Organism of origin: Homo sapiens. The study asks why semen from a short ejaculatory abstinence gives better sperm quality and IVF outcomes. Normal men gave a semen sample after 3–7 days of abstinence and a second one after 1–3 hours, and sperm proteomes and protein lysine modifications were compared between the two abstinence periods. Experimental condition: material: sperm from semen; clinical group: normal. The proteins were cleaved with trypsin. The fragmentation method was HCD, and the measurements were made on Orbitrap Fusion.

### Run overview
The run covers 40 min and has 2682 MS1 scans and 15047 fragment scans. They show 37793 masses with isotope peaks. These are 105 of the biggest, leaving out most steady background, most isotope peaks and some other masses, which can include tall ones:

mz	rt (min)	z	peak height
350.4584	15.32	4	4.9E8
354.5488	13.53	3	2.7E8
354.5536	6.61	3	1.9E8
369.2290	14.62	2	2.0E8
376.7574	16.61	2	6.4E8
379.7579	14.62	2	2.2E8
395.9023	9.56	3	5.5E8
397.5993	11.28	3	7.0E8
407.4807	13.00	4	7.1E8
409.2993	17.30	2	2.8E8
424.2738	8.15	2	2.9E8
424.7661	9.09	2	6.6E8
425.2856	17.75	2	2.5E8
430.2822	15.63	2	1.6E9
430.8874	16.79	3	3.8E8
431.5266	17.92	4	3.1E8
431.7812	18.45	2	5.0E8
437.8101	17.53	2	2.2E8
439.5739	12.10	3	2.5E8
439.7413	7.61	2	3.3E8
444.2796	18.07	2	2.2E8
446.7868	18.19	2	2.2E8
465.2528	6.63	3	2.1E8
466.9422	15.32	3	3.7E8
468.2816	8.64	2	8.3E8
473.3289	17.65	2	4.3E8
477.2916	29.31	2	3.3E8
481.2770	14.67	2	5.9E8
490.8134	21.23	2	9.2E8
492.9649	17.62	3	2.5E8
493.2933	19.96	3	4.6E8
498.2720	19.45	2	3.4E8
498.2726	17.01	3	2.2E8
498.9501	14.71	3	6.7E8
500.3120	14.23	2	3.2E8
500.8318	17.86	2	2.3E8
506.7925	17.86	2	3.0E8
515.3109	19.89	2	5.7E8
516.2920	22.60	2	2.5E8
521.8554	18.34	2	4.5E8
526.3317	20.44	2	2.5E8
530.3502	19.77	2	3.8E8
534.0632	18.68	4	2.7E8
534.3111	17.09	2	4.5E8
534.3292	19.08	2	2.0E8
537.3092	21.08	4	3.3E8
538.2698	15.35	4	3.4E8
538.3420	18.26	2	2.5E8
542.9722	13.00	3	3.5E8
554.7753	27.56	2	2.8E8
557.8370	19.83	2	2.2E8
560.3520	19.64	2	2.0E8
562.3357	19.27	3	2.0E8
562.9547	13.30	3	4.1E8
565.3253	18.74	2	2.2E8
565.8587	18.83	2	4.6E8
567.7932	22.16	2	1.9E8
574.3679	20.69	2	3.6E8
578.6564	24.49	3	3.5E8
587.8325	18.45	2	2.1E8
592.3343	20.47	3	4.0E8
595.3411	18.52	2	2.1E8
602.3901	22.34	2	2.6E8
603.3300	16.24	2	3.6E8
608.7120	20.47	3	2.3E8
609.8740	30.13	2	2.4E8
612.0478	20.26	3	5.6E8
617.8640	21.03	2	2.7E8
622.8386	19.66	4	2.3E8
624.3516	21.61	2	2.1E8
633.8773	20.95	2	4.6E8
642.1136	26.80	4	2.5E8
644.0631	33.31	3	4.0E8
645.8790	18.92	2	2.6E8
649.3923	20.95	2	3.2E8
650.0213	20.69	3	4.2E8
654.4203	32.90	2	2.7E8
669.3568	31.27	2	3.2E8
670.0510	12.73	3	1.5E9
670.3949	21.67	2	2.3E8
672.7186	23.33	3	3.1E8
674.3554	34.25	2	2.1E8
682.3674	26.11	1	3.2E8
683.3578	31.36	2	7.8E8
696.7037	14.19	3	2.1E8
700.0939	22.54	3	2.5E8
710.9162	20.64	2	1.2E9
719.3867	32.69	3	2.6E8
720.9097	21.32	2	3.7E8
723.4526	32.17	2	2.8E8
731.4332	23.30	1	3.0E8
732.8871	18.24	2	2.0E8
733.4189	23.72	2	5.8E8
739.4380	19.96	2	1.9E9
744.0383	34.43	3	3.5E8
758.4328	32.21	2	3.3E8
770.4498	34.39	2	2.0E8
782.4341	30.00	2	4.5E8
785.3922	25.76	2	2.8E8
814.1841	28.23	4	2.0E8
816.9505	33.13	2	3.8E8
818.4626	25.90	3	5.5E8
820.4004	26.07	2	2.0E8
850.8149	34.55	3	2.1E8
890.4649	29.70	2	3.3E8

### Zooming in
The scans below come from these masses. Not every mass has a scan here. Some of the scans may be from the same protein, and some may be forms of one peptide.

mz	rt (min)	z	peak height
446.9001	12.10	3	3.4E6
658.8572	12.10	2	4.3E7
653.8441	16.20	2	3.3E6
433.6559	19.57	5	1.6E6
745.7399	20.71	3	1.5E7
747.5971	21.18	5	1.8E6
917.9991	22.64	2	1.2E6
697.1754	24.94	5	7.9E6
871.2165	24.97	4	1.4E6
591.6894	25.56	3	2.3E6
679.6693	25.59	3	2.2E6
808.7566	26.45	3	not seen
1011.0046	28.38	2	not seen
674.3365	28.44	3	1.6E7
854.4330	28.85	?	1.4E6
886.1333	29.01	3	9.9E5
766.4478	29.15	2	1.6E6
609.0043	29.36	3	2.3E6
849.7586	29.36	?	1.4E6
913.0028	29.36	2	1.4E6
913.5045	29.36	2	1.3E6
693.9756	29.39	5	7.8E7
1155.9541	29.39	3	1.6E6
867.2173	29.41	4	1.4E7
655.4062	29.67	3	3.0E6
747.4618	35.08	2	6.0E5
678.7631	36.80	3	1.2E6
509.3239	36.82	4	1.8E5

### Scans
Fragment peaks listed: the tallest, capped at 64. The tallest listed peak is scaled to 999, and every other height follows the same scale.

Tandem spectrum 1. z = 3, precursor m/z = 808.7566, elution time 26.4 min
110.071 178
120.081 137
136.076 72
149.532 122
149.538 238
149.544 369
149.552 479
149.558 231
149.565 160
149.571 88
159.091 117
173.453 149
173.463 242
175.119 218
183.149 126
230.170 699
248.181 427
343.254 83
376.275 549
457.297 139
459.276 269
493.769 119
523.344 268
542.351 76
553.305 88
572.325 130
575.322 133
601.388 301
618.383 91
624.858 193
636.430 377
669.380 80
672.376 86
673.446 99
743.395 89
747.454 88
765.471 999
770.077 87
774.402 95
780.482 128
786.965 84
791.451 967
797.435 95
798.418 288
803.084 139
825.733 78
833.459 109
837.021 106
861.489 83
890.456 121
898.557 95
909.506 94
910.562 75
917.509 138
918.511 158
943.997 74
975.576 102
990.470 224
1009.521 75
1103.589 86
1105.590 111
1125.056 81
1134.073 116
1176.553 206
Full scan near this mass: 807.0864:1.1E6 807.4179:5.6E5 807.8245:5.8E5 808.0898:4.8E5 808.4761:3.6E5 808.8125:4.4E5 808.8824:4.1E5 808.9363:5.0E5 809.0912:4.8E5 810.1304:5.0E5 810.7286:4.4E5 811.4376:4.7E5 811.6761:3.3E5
Peak annotations: y1 175.119; y6 774.402; y8 990.470; y9 1176.553; b4(2+) 459.276; b6(2+) 575.322; b7(2+) 624.858; b11(2+) 890.456; precursor-17(3+) 803.084; Imm-W 159.091; cleaved tag 230.170
Candidate sequences:
  (tmt)-TK(tmt)NDMTVWSEEVEIER (confidence 90%)
Source protein: Cobalamin trafficking protein CblD (MMADHC, Q9H3L0)

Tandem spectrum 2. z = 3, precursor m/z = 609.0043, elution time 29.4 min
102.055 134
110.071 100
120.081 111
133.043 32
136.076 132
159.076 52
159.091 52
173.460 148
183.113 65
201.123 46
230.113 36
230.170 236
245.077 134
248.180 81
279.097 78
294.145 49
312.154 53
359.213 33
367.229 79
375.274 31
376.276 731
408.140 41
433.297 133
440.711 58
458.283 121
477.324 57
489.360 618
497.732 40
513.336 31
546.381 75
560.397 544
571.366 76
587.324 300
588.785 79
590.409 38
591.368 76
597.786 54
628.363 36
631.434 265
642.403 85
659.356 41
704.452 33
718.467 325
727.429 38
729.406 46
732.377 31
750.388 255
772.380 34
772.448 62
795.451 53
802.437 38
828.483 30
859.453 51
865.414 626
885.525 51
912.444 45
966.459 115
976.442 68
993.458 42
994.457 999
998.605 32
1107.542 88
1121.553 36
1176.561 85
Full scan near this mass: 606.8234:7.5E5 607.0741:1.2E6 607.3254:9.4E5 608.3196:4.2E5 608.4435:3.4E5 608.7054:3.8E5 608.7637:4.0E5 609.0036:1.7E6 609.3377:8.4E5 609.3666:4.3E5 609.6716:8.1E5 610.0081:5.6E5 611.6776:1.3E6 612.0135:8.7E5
Peak annotations: y1 376.276; y2 489.360; y3 560.397; y4 631.434; y5 718.467; b1 359.213; b2 458.283; b3 587.324; b4 750.388; b5 865.414; b6 994.457; b7 1107.542; b4-18 732.377; b6-18 976.442; b8-18 1176.561; a6 966.459; int SA 159.076; int LS-18 183.113; int LS 201.123; int SAA 230.113; int DE 245.077; int YD 279.097; int EYD 408.140; Imm-E 102.055; Imm-Y 136.076; cleaved tag 230.170
Candidate sequences:
  (tmt)-EVEYDELSAALK(tmt) (confidence 99%)
Source protein: Cytoplasmic dynein 2 heavy chain 1 (DYNC2H1, Q8NCM8)

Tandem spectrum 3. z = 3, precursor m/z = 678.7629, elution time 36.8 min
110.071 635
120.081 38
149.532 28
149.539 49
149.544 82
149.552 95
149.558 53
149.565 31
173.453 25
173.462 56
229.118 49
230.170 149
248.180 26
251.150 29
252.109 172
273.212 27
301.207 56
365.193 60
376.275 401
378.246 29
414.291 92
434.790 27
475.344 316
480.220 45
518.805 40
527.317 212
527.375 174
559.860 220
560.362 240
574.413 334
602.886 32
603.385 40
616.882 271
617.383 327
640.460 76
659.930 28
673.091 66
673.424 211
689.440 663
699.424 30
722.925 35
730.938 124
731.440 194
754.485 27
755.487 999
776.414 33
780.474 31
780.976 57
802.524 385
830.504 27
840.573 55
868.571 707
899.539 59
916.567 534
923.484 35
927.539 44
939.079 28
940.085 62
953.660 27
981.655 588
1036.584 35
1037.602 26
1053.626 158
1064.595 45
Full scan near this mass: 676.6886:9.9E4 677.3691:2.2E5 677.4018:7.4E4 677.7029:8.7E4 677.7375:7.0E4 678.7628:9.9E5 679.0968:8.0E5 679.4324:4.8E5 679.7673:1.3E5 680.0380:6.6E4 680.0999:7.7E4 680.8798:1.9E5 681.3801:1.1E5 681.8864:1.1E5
Peak annotations: y1 376.275; y2 475.344; y3 574.413; y4 689.440; y5 802.524; y6 916.567; y7 1053.626; y7(2+) 527.317; b1 301.207; b2 414.291; b3 527.375; b4 640.460; b5 755.487; b6 868.571; b7 981.655; b8(2+) 559.860; b9(2+) 616.882; b10(2+) 673.424; b11(2+) 730.938; b12(2+) 780.474; y6-17 899.539; y7-17(2+) 518.805; a1 273.212; a6 840.573; a7 953.660; precursor-17(3+) 673.091; int LD 229.118; int IH 251.150; int HN 252.109; int IHN 365.193; int HNID 480.220; Imm-H 110.071; cleaved tag 230.170; b8(2+) M+1 560.362; b9(2+) M+1 617.383; b11(2+) M+1 731.440; b12(2+) M+1 780.976
Candidate sequences:
  (tmt)-ALILDIIHNIDVVK(tmt) (confidence 99%)
Source protein: Cytoplasmic dynein 2 heavy chain 1 (DYNC2H1, Q8NCM8)

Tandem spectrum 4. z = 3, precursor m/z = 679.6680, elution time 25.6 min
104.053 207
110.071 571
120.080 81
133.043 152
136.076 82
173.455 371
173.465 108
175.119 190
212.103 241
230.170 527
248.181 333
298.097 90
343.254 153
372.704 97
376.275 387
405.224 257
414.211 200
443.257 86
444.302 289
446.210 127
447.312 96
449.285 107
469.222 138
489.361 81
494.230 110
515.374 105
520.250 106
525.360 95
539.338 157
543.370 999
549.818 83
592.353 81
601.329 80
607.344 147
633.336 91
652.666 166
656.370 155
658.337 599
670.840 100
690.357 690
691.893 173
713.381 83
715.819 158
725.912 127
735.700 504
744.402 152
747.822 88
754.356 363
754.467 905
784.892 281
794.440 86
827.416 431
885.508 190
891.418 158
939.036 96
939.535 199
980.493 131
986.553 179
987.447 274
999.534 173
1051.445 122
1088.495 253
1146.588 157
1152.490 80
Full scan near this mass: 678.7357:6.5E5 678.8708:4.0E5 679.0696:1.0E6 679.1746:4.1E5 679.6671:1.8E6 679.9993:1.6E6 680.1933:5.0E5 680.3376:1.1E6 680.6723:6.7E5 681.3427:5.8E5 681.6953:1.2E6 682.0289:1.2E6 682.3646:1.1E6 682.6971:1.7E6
Peak annotations: y1 175.119; y3 469.222; y6 754.356; y7 891.418; y7(2+) 446.210; y8 1051.445; y9 1152.490; y12(2+) 747.822; b1 343.254; b2 444.302; b3 543.370; b5 754.467; b6 885.508; b7 986.553; b8 1146.588; b10(2+) 670.840; b12(2+) 784.892; y3-64 405.224; y4-64 520.250; y5-64 633.336; y6-64 690.357; y7-64 827.416; y7-64(2+) 414.211; y8-64 987.447; y9-64 1088.495; y12-64(2+) 715.819; b3-18 525.360; a3 515.374; precursor-64(3+) 658.337; Imm-M 104.053; Imm-H 110.071; Imm-F 120.080; Imm-C(cam) 133.043; cleaved tag 230.170
Candidate sequences:
  (tmt)-ITVPNMTC(cam)HGIDFM(ox)R (confidence 99%)
Source protein: Cilia- and flagella-associated protein 52 (CFAP52, Q8N1V2)

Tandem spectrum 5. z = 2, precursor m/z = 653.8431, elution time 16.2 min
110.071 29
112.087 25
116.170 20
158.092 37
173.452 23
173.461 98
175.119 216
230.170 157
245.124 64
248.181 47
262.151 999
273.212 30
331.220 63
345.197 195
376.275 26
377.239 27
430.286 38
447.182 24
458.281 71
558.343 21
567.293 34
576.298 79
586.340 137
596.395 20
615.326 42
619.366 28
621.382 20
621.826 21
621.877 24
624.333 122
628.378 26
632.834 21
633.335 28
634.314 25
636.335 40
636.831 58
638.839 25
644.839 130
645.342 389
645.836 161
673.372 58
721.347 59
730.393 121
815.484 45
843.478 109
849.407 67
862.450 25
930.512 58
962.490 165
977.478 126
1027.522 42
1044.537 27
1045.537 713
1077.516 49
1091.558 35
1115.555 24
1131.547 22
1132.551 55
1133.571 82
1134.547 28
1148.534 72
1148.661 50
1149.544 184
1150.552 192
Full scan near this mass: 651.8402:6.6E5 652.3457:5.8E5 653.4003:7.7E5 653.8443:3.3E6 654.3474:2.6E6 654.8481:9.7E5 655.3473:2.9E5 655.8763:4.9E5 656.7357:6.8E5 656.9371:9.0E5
Peak annotations: y1 175.119; y2 262.151; y6 634.314; y7 721.347; y8 849.407; y9 962.490; b1 345.197; b2 458.281; b3 586.340; b4 673.372; b5 730.393; b6 843.478; b7 930.512; b8 1045.537; y1-17 158.092; y2-17 245.124; y4-17 447.182; b8-18 1027.522; a2 430.286; a3 558.343; a6 815.484; precursor-18(2+) 644.839; Imm-R-17 112.087; cleaved tag 230.170
Candidate sequences:
  (tmt)-DIQSGLSDSR (confidence 99%)
Source protein: Cytoplasmic dynein 2 heavy chain 1 (DYNC2H1, Q8NCM8)

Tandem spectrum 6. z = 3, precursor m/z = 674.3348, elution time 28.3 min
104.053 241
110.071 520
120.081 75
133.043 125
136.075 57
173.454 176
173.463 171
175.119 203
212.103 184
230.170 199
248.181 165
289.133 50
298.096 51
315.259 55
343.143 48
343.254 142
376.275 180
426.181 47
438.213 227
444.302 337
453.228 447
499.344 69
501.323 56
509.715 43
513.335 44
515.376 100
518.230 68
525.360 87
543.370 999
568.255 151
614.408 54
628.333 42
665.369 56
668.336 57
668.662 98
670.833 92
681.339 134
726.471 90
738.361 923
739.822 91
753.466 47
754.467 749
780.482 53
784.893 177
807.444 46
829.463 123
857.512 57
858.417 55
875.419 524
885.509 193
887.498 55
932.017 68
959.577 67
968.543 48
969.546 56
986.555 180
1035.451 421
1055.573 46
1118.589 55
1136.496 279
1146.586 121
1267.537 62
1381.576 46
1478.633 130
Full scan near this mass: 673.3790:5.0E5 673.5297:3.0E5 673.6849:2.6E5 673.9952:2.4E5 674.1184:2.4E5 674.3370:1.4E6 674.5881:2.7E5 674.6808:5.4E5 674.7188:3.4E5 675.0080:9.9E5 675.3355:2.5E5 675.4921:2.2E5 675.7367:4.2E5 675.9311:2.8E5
Compared with scan 4, this peptide measures about 16.00 Da lighter. Shared peaks include that scan's b3, b5, b6, b7, b8, b10(2+), b12(2+) and y1. Moved by the same mass, divided by the ion's charge: that scan's y3 to 453.228, y6 to 738.361, y7 to 875.419, y7(2+) to 438.213, y8 to 1035.451.
Peak annotations: y1 175.119; y3 453.228; y4 568.255; y5 681.339; y6 738.361; y7 875.419; y7(2+) 438.213; y8 1035.451; y8(2+) 518.230; y9 1136.496; y10 1267.537; y11 1381.576; y12 1478.633; y12(2+) 739.822; b1 343.254; b2 444.302; b3 543.370; b5 754.467; b6 885.509; b7 986.555; b8 1146.586; b10(2+) 670.833; b12(2+) 784.893; y2-17 289.133; y8-17(2+) 509.715; b3-18 525.360; b7-18 968.543; a1 315.259; a3 515.376; a5 726.471; a6 857.512; a8 1118.589; precursor-18(3+) 668.336; precursor-17(3+) 668.662; int PN 212.103; int C(cam)H 298.096; int PNM 343.143; Imm-M 104.053; Imm-H 110.071; Imm-F 120.081; Imm-C(cam) 133.043; cleaved tag 230.170; b7-18 M+1 969.546
Candidate sequences:
  (tmt)-ITVPNMTC(cam)HGIDFMR (confidence 99%)
Source protein: Cilia- and flagella-associated protein 52 (CFAP52, Q8N1V2)

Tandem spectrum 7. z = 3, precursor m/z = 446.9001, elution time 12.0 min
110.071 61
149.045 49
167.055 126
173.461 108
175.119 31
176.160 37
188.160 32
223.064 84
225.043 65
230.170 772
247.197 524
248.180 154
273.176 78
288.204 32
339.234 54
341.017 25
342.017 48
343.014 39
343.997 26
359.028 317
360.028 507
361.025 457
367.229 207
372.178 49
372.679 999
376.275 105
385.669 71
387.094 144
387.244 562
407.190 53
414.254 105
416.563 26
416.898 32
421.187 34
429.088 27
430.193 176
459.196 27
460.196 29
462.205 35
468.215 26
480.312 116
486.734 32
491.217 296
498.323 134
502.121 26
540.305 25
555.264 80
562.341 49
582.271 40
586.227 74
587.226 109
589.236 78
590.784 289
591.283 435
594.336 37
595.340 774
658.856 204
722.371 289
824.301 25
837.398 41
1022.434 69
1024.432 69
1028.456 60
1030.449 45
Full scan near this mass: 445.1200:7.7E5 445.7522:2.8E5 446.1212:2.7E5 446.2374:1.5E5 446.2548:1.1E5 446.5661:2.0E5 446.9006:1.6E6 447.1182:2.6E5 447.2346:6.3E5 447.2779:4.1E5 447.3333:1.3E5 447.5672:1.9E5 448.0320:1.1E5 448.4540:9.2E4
Peak annotations: y1 376.275; y4(2+) 372.679; y5(2+) 430.193; y6(2+) 486.734; b1 367.229; b2 480.312; b3 595.340; y5-18(2+) 421.187; a1 339.234; Imm-H 110.071; cleaved tag 230.170
Candidate sequences:
  (tmt)-HLDDAC(cam)K(tmt) plus a sodium ion in place of a proton (+21.982 Da), site not determined (confidence 80%)
  none of these (confidence 20%)
Source protein: Ras-specific guanine nucleotide-releasing factor RalGPS1 (RALGPS1, Q5JS13), if the peptide is right

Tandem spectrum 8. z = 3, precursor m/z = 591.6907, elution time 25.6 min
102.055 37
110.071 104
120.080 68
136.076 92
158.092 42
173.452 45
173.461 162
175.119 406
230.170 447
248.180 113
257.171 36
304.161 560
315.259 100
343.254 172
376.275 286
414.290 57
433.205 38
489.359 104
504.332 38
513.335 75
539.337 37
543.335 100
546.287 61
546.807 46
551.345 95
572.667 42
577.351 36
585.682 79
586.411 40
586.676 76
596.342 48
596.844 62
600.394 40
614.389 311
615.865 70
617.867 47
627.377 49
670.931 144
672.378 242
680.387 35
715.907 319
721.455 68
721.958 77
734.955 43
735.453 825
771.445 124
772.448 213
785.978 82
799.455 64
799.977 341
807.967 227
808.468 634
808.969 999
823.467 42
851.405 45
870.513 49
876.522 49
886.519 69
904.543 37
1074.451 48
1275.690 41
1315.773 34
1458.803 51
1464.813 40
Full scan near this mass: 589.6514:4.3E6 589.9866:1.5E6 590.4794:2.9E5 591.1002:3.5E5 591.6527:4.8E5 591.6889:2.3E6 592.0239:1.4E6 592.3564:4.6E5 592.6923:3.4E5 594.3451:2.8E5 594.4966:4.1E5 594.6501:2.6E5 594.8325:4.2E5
Peak annotations: y1 175.119; y2 304.161; y3 433.205; y4 546.287; y7(2+) 551.345; y8(2+) 615.865; y9(2+) 680.387; y10(2+) 715.907; b1 343.254; b2 414.290; b3 543.335; b4 672.378; b5 771.445; b6 870.513; b7(2+) 614.389; b8(2+) 670.931; b9(2+) 735.453; b10(2+) 799.977; y1-17 158.092; y5-17 886.519; a1 315.259; precursor-18(3+) 585.682; int K(tmt)IE 600.394; Imm-E 102.055; cleaved tag 230.170
Candidate sequences:
  (tmt)-IAEEVVK(tmt)IEER (confidence 99%)
Source protein: Cytoplasmic dynein 2 heavy chain 1 (DYNC2H1, Q8NCM8)

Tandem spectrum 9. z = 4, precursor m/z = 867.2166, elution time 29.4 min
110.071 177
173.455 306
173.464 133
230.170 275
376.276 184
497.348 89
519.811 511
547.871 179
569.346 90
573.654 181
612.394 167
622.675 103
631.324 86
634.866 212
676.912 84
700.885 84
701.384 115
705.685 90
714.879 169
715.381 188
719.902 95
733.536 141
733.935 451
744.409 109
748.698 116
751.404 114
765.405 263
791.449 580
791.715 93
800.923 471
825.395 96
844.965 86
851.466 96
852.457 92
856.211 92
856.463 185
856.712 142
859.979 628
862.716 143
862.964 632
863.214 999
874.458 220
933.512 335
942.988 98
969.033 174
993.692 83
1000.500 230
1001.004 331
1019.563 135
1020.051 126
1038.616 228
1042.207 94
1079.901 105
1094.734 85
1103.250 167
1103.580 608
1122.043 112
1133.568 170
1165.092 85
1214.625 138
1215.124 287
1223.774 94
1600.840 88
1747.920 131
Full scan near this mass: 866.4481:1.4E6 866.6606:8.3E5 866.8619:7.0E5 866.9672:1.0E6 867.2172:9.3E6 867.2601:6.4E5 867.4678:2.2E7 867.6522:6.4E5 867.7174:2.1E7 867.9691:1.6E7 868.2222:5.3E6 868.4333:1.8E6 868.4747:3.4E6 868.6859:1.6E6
Peak annotations: y1 376.276; y2 733.536; y4 993.692; y4(2+) 497.348; y5 1094.734; y5(2+) 547.871; y6 1223.774; y6(2+) 612.394; y7(2+) 676.912; y8(2+) 733.935; y9(2+) 791.449; y10(2+) 859.979; y10(3+) 573.654; y11(2+) 933.512; y11(3+) 622.675; y12(2+) 969.033; y13(2+) 1019.563; y15(2+) 1165.092; y16(2+) 1214.625; b7 1038.616; b7(2+) 519.811; b8(2+) 569.346; b9(2+) 634.866; b10(2+) 714.879; b11(2+) 765.405; b12 1600.840; b12(2+) 800.923; b13 1747.920; b13(2+) 874.458; b14(2+) 942.988; b15(2+) 1000.500; b17(2+) 1122.043; y10-17(2+) 851.466; precursor-18(4+) 862.716; precursor-17(4+) 862.964; Imm-H 110.071; cleaved tag 230.170; b10(2+) M+1 715.381; precursor-17(4+) M+1 863.214; b15(2+) M+1 1001.004; y16(2+) M+1 1215.124
Candidate sequences:
  (tmt)-LVRPEVDVMC(cam)TAFHDNEETFLK(tmt)K(tmt) (confidence 99%)
Source protein: Albumin (ALB, P02768)

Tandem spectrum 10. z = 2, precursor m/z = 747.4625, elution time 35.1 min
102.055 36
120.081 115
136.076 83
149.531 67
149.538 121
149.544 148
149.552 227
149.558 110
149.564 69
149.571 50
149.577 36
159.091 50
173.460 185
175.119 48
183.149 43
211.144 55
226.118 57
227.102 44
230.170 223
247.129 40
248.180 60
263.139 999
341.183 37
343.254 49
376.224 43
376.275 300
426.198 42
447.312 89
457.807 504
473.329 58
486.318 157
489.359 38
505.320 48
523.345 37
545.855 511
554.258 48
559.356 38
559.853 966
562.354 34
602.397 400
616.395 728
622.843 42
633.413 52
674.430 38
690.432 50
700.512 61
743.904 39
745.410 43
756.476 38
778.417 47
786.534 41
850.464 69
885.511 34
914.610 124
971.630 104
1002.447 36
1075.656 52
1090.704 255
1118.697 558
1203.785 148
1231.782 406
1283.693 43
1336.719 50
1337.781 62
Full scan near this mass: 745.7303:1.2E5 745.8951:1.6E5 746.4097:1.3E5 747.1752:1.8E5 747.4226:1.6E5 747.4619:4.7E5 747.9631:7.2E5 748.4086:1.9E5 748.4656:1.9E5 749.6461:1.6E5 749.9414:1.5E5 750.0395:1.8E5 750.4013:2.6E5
Peak annotations: y2 263.139; y3 376.224; b1 343.254; b2 700.512; b4 914.610; b4(2+) 457.807; b5 971.630; b5(2+) 486.318; b6 1118.697; b6(2+) 559.853; b7 1231.782; b7(2+) 616.395; a6 1090.704; a7 1203.785; int LP-28 183.149; int LP 211.144; Imm-F 120.081; cleaved tag 230.170
Candidate sequences:
  (tmt)-LK(tmt)VDGFLPF (confidence 98%)
Source protein: Coiled-coil domain-containing protein 188 (CCDC188, H7C350)

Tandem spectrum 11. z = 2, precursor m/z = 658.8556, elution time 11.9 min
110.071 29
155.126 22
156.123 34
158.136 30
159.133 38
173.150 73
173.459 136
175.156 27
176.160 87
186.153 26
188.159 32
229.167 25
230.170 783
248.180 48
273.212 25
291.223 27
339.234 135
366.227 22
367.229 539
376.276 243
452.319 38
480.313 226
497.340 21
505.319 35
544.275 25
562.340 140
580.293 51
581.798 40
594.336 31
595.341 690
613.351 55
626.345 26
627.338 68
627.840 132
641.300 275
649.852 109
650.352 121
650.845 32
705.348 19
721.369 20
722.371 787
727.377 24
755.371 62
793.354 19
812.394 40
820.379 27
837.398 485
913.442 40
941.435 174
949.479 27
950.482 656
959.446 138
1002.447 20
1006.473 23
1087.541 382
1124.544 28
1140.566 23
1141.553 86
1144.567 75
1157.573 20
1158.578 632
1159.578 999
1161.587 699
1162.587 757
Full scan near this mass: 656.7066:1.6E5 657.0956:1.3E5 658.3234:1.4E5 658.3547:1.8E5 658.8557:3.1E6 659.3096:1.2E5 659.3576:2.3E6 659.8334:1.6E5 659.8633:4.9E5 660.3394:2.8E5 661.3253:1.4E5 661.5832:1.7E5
Peak annotations: y1 376.276; y4 722.371; y5 837.398; y6 950.482; b1 367.229; b2 480.313; b3 595.341; b6 941.435; y4-17 705.348; y5-17 820.379; a1 339.234; a2 452.319; a6 913.442; precursor-18(2+) 649.852; Imm-H 110.071; cleaved tag 230.170; precursor-18(2+) M+1 650.352
Candidate sequences:
  (tmt)-HLDDAC(cam)K(tmt) (confidence 70%)
  none of these (confidence 30%)
Source protein: Ras-specific guanine nucleotide-releasing factor RalGPS1 (RALGPS1, Q5JS13), if the peptide is right

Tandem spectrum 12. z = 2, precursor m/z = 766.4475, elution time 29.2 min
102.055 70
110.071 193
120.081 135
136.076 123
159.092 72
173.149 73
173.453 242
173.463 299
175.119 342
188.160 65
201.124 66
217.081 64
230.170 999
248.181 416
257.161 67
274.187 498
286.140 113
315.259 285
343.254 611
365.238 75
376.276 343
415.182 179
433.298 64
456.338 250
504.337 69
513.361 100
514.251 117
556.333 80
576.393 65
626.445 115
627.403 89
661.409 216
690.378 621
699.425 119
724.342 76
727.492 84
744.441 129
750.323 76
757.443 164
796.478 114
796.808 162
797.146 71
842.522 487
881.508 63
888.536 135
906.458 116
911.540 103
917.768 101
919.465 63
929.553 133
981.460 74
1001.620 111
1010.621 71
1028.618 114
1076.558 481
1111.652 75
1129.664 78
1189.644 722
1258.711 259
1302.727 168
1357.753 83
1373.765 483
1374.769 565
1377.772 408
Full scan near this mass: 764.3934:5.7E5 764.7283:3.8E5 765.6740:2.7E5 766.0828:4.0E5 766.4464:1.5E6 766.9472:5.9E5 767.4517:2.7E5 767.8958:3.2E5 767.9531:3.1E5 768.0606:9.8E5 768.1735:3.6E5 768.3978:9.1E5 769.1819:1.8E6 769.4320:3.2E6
Peak annotations: y1 175.119; y2 274.187; y6 690.378; y8 906.458; y10 1076.558; y11 1189.644; b1 343.254; b2 456.338; b3 513.361; b4 626.445; b5 727.492; b6 842.522; b7 929.553; b8 1028.618; b9 1129.664; b10 1258.711; y2-17 257.161; b7-18 911.540; b9-18 1111.652; a1 315.259; precursor-18(2+) 757.443; int VT 201.124; int TD 217.081; Imm-E 102.055; cleaved tag 230.170
Candidate sequences:
  (tmt)-ILGLTDSVTEVR (confidence 99%)
Source protein: Sucrase-isomaltase, intestinal (SI, P14410)

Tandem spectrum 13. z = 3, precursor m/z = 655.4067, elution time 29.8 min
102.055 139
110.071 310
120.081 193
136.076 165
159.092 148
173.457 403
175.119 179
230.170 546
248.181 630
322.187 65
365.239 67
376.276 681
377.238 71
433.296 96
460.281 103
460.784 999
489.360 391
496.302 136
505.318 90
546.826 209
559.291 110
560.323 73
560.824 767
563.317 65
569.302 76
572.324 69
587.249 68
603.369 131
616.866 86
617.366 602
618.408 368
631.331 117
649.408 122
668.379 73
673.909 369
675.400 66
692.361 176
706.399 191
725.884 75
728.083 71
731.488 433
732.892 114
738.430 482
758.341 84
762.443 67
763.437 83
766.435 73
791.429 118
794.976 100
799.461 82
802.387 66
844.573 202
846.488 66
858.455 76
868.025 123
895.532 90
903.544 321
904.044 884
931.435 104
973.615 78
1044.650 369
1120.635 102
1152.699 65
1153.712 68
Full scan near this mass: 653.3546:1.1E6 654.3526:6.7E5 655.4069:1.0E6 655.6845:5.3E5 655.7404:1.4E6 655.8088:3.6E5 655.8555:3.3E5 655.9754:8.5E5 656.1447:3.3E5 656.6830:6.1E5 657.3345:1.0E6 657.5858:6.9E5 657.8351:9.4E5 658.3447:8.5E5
Peak annotations: y1 376.276; y2 489.360; y3 618.408; y4 731.488; y5 844.573; y6 973.615; y7 1044.650; b4(2+) 460.784; b5(2+) 496.302; b6 1120.635; b6(2+) 560.824; b7(2+) 617.366; b8(2+) 673.909; b9(2+) 738.430; b10(2+) 794.976; precursor-18(3+) 649.408; Imm-E 102.055; Imm-F 120.081; cleaved tag 230.170
Candidate sequences:
  (tmt)-AK(tmt)FDAELLEIK(tmt) (confidence 99%)
Source protein: RWD domain-containing protein 1 (RWDD1, Q9H446)

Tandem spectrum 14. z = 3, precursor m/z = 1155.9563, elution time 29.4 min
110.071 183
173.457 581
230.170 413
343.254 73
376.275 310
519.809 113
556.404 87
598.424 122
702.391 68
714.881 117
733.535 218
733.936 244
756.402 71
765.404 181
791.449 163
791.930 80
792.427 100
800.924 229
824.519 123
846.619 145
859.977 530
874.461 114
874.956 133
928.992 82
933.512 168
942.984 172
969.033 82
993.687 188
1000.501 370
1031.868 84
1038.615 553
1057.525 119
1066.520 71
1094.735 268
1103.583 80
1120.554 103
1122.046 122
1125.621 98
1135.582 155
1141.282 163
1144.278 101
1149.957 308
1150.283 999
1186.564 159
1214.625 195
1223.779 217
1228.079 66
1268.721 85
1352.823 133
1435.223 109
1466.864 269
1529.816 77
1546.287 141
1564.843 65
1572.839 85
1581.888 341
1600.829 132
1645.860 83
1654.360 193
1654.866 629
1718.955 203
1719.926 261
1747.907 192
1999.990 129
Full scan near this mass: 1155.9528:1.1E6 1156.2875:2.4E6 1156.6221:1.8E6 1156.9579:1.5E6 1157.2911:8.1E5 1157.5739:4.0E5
Same neutral mass as scan 9, at another charge and at about the same time. Recurring here: scan 9's y5, y6, y8(2+), y9(2+), y10(2+), y11(2+), y12(2+) and y16(2+).
Peak annotations: y1 376.275; y2 733.535; y3 846.619; y4 993.687; y5 1094.735; y6 1223.779; y7 1352.823; y8 1466.864; y8(2+) 733.936; y9 1581.888; y9(2+) 791.449; y10 1718.955; y10(2+) 859.977; y11(2+) 933.512; y12(2+) 969.033; y16(2+) 1214.625; b1 343.254; b3 598.424; b5 824.519; b7 1038.615; b7(2+) 519.809; b9 1268.721; b10(2+) 714.881; b11 1529.816; b11(2+) 765.404; b12 1600.829; b12(2+) 800.924; b13 1747.907; b13(2+) 874.461; b14(2+) 942.984; b15 1999.990; b15(2+) 1000.501; b16(2+) 1057.525; b17(2+) 1122.046; b18(2+) 1186.564; b11-18(2+) 756.402; b19-18(2+) 1228.079; a12 1572.839; precursor-18(3+) 1149.957; precursor-17(3+) 1150.283; Imm-H 110.071; cleaved tag 230.170; b13(2+) M+1 874.956
Candidate sequences:
  (tmt)-LVRPEVDVMC(cam)TAFHDNEETFLK(tmt)K(tmt) (confidence 99%)
Source protein: Albumin (ALB, P02768)

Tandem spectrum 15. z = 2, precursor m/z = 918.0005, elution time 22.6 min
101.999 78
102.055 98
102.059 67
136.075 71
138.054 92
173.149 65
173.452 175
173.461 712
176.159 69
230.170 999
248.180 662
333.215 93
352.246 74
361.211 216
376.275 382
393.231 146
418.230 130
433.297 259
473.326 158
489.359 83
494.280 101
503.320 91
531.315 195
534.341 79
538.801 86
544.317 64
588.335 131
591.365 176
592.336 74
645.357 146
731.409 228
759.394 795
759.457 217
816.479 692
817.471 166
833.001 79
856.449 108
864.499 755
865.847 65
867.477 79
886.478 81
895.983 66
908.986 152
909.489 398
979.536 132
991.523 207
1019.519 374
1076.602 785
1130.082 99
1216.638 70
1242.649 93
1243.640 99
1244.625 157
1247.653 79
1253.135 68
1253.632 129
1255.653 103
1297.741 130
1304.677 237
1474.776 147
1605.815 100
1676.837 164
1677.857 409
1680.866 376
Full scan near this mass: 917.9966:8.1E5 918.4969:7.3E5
Peak annotations: y1 376.275; y2 433.297; y3 534.341; y4 591.365; y6 759.457; y7 816.479; y8 979.536; y9 1076.602; y9(2+) 538.801; y11 1247.653; y12 1304.677; y14 1474.776; b1 361.211; b2 418.230; b3 531.315; b4 588.335; b5 645.357; b6 759.394; b7 856.449; b8 1019.519; b11 1244.625; a1 333.215; a3 503.320; a6 731.409; a8 991.523; a11 1216.638; precursor-18(2+) 908.986; precursor-17(2+) 909.489; Imm-Y 136.075; cleaved tag 230.170
Candidate sequences:
  (tmt)-MGLGGNPYGPAGTGK(tmt) (confidence 99%)
Source protein: Cytoplasmic dynein 2 heavy chain 1 (DYNC2H1, Q8NCM8)

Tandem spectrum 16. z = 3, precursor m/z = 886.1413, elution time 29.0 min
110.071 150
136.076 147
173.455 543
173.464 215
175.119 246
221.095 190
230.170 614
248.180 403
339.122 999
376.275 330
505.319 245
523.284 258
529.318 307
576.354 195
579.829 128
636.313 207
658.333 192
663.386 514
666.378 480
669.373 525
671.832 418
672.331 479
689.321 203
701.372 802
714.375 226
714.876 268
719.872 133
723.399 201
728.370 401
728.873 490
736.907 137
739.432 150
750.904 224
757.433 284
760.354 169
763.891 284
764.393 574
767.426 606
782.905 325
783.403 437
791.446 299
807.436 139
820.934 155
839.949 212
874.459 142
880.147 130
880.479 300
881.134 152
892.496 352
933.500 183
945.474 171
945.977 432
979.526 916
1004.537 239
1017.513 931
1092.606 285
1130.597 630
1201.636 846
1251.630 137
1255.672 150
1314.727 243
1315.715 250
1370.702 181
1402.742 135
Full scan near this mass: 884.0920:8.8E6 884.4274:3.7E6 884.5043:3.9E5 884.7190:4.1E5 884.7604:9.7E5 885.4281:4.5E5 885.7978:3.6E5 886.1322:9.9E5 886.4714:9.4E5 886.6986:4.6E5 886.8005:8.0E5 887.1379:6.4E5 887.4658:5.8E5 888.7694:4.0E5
Peak annotations: y2 505.319; y3 576.354; y4 663.386; y5 791.446; y6 892.496; y7 979.526; y8 1092.606; y9 1255.672; y10 1370.702; b7(2+) 523.284; b8(2+) 579.829; b10(2+) 701.372; b11(2+) 782.905; Imm-Y 136.076; cleaved tag 230.170; b11(2+) M+1 783.403
Candidate sequences:
  (tmt)-RM(ox)EAQALLQDYISTQSAK(tmt)E (confidence 98%)
Source protein: Alanyl-tRNA editing protein Aarsd1 (AARSD1, Q9BTE6)

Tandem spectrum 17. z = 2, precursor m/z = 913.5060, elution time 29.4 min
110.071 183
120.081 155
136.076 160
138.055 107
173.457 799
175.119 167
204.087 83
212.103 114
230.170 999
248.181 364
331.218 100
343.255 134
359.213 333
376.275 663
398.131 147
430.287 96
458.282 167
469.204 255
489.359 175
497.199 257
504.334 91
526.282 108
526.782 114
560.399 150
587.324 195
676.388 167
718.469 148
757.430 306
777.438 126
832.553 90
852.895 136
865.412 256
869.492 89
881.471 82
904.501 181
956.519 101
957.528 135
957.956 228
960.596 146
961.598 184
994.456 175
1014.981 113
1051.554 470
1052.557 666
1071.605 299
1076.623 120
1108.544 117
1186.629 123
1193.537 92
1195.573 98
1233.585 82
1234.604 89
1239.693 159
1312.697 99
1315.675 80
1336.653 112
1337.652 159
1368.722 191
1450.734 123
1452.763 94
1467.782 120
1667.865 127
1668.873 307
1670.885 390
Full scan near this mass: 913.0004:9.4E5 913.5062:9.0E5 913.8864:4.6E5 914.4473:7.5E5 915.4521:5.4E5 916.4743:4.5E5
Peak annotations: y1 376.275; y2 489.359; y3 560.399; y5 718.469; y7 960.596; b1 359.213; b2 458.282; b3 587.324; b5 865.412; b6 994.456; b10 1336.653; a1 331.218; a2 430.287; precursor-17(2+) 904.501; Imm-Y 136.076; cleaved tag 230.170; y7 M+1 961.598; b10 M+1 1337.652
Candidate sequences:
  (tmt)-EVEYDELSAALK(tmt) via the M+1 peak (confidence 99%)
Source protein: Cytoplasmic dynein 2 heavy chain 1 (DYNC2H1, Q8NCM8)

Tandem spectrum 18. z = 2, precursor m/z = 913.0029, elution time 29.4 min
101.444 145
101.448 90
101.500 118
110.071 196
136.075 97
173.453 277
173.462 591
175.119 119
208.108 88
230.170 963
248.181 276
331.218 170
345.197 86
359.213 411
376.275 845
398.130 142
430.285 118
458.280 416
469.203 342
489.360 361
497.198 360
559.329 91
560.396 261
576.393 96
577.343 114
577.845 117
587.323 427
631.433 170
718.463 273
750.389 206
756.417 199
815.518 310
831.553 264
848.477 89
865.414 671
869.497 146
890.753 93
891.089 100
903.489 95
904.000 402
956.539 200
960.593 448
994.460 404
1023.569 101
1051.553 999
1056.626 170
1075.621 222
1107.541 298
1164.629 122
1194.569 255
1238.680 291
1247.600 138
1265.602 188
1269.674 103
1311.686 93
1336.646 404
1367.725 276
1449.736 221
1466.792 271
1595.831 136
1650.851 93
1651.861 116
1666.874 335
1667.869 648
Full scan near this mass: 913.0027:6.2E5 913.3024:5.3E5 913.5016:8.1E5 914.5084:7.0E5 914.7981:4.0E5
Same neutral mass as scan 2, at another charge and at about the same time. Shared peaks include scan 2's b5, b6, b7, y1, y2, y3, y4 and y5.
Peak annotations: y1 376.275; y2 489.360; y3 560.396; y4 631.433; y5 718.463; y6 831.553; y7 960.593; y8 1075.621; y9 1238.680; y10 1367.725; y11 1466.792; b1 359.213; b2 458.280; b3 587.323; b4 750.389; b5 865.414; b6 994.460; b7 1107.541; b8 1194.569; b9 1265.602; b10 1336.646; b11 1449.736; b9-18 1247.600; a1 331.218; a2 430.285; a3 559.329; precursor-18(2+) 904.000; Imm-Y 136.075; cleaved tag 230.170
Candidate sequences:
  (tmt)-EVEYDELSAALK(tmt) (confidence 99%)
Source protein: Cytoplasmic dynein 2 heavy chain 1 (DYNC2H1, Q8NCM8)

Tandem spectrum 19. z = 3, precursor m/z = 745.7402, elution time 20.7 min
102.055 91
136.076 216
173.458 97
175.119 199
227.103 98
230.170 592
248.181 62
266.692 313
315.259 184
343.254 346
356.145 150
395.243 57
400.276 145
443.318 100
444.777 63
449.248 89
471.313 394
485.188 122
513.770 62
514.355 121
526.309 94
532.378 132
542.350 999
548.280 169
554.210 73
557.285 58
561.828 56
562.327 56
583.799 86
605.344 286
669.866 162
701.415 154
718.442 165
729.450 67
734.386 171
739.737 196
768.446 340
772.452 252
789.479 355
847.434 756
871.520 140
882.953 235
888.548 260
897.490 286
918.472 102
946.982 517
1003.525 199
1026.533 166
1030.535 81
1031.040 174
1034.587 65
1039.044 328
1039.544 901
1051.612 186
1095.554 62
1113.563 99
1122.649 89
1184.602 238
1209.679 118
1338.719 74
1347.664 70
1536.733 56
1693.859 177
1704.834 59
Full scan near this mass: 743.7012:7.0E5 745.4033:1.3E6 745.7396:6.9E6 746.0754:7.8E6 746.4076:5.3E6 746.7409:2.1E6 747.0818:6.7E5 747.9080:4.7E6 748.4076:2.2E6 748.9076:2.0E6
Peak annotations: y1 175.119; y2 532.378; y2(2+) 266.692; y4 718.442; y5 789.479; y5(2+) 395.243; y6 888.548; y6(2+) 444.777; y7 1051.612; y7(2+) 526.309; y8 1122.649; y8(2+) 561.828; y9 1209.679; y9(2+) 605.344; y10 1338.719; y10(2+) 669.866; y11(2+) 734.386; y13 1693.859; y13(2+) 847.434; y14(2+) 882.953; y15(2+) 918.472; y16(2+) 946.982; b1 343.254; b2 400.276; b3 471.313; b4 542.350; b6 768.446; b7 897.490; b8 1026.533; b9 1113.563; b10 1184.602; b11 1347.664; y4-17 701.415; y5-17 772.452; y6-17 871.520; y7-17 1034.587; b9-18 1095.554; a1 315.259; a3 443.318; a4 514.355; precursor-18(3+) 739.737; int PE 227.103; int PEE 356.145; int PEEE 485.188; Imm-E 102.055; Imm-Y 136.076; cleaved tag 230.170; y8(2+) M+1 562.327
Candidate sequences:
  (tmt)-LGAAPEEESAYVAGEK(tmt)R (confidence 99%)
Source protein: NSFL1 cofactor p47 (NSFL1C, Q9UNZ2)

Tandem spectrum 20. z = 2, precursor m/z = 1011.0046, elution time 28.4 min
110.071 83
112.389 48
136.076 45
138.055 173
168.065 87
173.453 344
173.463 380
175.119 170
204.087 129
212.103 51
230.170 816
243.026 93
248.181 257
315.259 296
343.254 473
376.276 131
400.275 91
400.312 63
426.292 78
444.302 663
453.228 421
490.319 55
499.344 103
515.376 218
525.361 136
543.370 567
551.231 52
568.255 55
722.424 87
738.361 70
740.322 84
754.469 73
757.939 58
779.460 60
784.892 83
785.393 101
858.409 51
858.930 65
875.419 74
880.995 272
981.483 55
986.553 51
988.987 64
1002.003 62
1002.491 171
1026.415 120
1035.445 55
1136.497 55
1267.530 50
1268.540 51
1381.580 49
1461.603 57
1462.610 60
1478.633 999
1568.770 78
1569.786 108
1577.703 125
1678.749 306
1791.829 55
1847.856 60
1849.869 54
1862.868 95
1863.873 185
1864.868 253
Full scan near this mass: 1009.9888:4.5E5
Same neutral mass as scan 6, in a different charge state and at about the same time. Shared peaks include scan 6's y4, y6, y7, y8, y9, y10, y11 and y12.
Peak annotations: y1 175.119; y3 453.228; y4 568.255; y6 738.361; y7 875.419; y8 1035.445; y9 1136.497; y10 1267.530; y11 1381.580; y12 1478.633; y13 1577.703; y14 1678.749; b1 343.254; b2 444.302; b3 543.370; b5 754.469; b7 986.553; b12 1568.770; b12(2+) 784.892; y4-17 551.231; y12-17 1461.603; b2-18 426.292; b3-18 525.361; a1 315.259; a3 515.376; precursor-18(2+) 1002.003; precursor-17(2+) 1002.491; int PN 212.103; Imm-H 110.071; cleaved tag 230.170; b12(2+) M+1 785.393; y10 M+1 1268.540; y12-17 M+1 1462.610; b12 M+1 1569.786
Candidate sequences:
  (tmt)-ITVPNMTC(cam)HGIDFMR (confidence 99%)
Source protein: Cilia- and flagella-associated protein 52 (CFAP52, Q8N1V2)

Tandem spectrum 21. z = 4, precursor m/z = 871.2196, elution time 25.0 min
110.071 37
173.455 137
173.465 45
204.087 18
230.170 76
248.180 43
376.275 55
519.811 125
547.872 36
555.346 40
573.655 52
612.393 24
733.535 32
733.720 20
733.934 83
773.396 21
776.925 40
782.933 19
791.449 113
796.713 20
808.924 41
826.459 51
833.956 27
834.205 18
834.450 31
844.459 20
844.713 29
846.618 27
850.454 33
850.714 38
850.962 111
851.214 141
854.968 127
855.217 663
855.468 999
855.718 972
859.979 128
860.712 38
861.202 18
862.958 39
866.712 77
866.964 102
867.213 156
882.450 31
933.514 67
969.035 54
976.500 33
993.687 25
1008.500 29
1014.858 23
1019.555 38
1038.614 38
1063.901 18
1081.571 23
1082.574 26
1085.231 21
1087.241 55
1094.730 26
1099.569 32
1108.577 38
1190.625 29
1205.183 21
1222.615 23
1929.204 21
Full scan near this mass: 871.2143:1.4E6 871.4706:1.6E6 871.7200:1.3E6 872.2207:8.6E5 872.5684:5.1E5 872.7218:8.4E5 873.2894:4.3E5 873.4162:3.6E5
Against scan 14, the neutral mass is about 16.00 Da heavier. Recurring here: that scan's y3, y4, y5, y8(2+), y9(2+), y10(2+), y11(2+) and y12(2+). Shifted by that mass, divided by the ion's charge: scan 14's b11(2+) to 773.396, b12(2+) to 808.924, b13(2+) to 882.450, b15(2+) to 1008.500, y16(2+) to 1222.615.
Peak annotations: y1 376.275; y2 733.535; y3 846.618; y4 993.687; y5 1094.730; y5(2+) 547.872; y6(2+) 612.393; y8(2+) 733.934; y9(2+) 791.449; y10(2+) 859.979; y10(3+) 573.655; y11(2+) 933.514; y12(2+) 969.035; y13(2+) 1019.555; y14(2+) 1099.569; y16(2+) 1222.615; b7 1038.614; b7(2+) 519.811; b11(2+) 773.396; b12(2+) 808.924; b13(2+) 882.450; b15(2+) 1008.500; b18(3+) 796.713; y9-17(2+) 782.933; y16-64(2+) 1190.625; precursor-64(4+) 855.217; precursor-18(4+) 866.712; precursor-17(4+) 866.964; Imm-H 110.071; cleaved tag 230.170; precursor-64(4+) M+1 855.468; precursor-64(4+) M+2 855.718; precursor-17(4+) M+1 867.213
Candidate sequences:
  (tmt)-LVRPEVDVM(ox)C(cam)TAFHDNEETFLK(tmt)K(tmt) (confidence 99%)
Source protein: Albumin (ALB, P02768)

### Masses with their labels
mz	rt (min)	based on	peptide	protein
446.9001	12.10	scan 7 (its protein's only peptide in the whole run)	(tmt)-HLDDAC(cam)K(tmt) plus a sodium ion in place of a proton (+21.982 Da), site not determined (uncertain)	RALGPS1, if the peptide is right (rests on one peptide)
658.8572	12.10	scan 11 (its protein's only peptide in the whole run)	(tmt)-HLDDAC(cam)K(tmt) (uncertain)	RALGPS1, if the peptide is right (rests on one peptide)
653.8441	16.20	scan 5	(tmt)-DIQSGLSDSR	DYNC2H1
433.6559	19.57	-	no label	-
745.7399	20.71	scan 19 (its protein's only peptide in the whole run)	(tmt)-LGAAPEEESAYVAGEK(tmt)R	NSFL1C (rests on one peptide)
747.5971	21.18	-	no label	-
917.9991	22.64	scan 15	(tmt)-MGLGGNPYGPAGTGK(tmt)	DYNC2H1
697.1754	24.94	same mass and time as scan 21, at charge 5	(tmt)-LVRPEVDVM(ox)C(cam)TAFHDNEETFLK(tmt)K(tmt)	ALB
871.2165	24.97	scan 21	(tmt)-LVRPEVDVM(ox)C(cam)TAFHDNEETFLK(tmt)K(tmt)	ALB
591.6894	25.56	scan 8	(tmt)-IAEEVVK(tmt)IEER	DYNC2H1
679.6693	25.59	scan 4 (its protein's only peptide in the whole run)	(tmt)-ITVPNMTC(cam)HGIDFM(ox)R	CFAP52 (rests on one peptide)
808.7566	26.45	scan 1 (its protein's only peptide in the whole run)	(tmt)-TK(tmt)NDMTVWSEEVEIER	MMADHC (rests on one peptide)
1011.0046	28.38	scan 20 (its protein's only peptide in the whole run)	(tmt)-ITVPNMTC(cam)HGIDFMR	CFAP52 (rests on one peptide)
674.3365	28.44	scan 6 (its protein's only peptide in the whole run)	(tmt)-ITVPNMTC(cam)HGIDFMR	CFAP52 (rests on one peptide)
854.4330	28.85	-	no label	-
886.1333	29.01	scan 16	(tmt)-RM(ox)EAQALLQDYISTQSAK(tmt)E	AARSD1
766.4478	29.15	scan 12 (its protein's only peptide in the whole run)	(tmt)-ILGLTDSVTEVR	SI (rests on one peptide)
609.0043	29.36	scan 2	(tmt)-EVEYDELSAALK(tmt)	DYNC2H1
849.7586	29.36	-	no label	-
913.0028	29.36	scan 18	(tmt)-EVEYDELSAALK(tmt)	DYNC2H1
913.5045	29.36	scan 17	(tmt)-EVEYDELSAALK(tmt) via the M+1 peak	DYNC2H1
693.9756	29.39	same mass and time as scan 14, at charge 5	(tmt)-LVRPEVDVMC(cam)TAFHDNEETFLK(tmt)K(tmt)	ALB
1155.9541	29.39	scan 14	(tmt)-LVRPEVDVMC(cam)TAFHDNEETFLK(tmt)K(tmt)	ALB
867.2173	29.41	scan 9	(tmt)-LVRPEVDVMC(cam)TAFHDNEETFLK(tmt)K(tmt)	ALB
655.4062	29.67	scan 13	(tmt)-AK(tmt)FDAELLEIK(tmt)	RWDD1
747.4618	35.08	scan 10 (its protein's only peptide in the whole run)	(tmt)-LK(tmt)VDGFLPF	CCDC188 (rests on one peptide)
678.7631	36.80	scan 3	(tmt)-ALILDIIHNIDVVK(tmt)	DYNC2H1
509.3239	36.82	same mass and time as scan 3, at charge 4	(tmt)-ALILDIIHNIDVVK(tmt)	DYNC2H1

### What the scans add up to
- Scans 2, 3, 5, 8, 15, 17 and 18: 5 peptides of Cytoplasmic dynein 2 heavy chain 1 (DYNC2H1, Q8NCM8). These scans cover residues 541-550, 1598-1611, 1681-1695, 1933-1944 and 2960-2970 of its 4307 residues.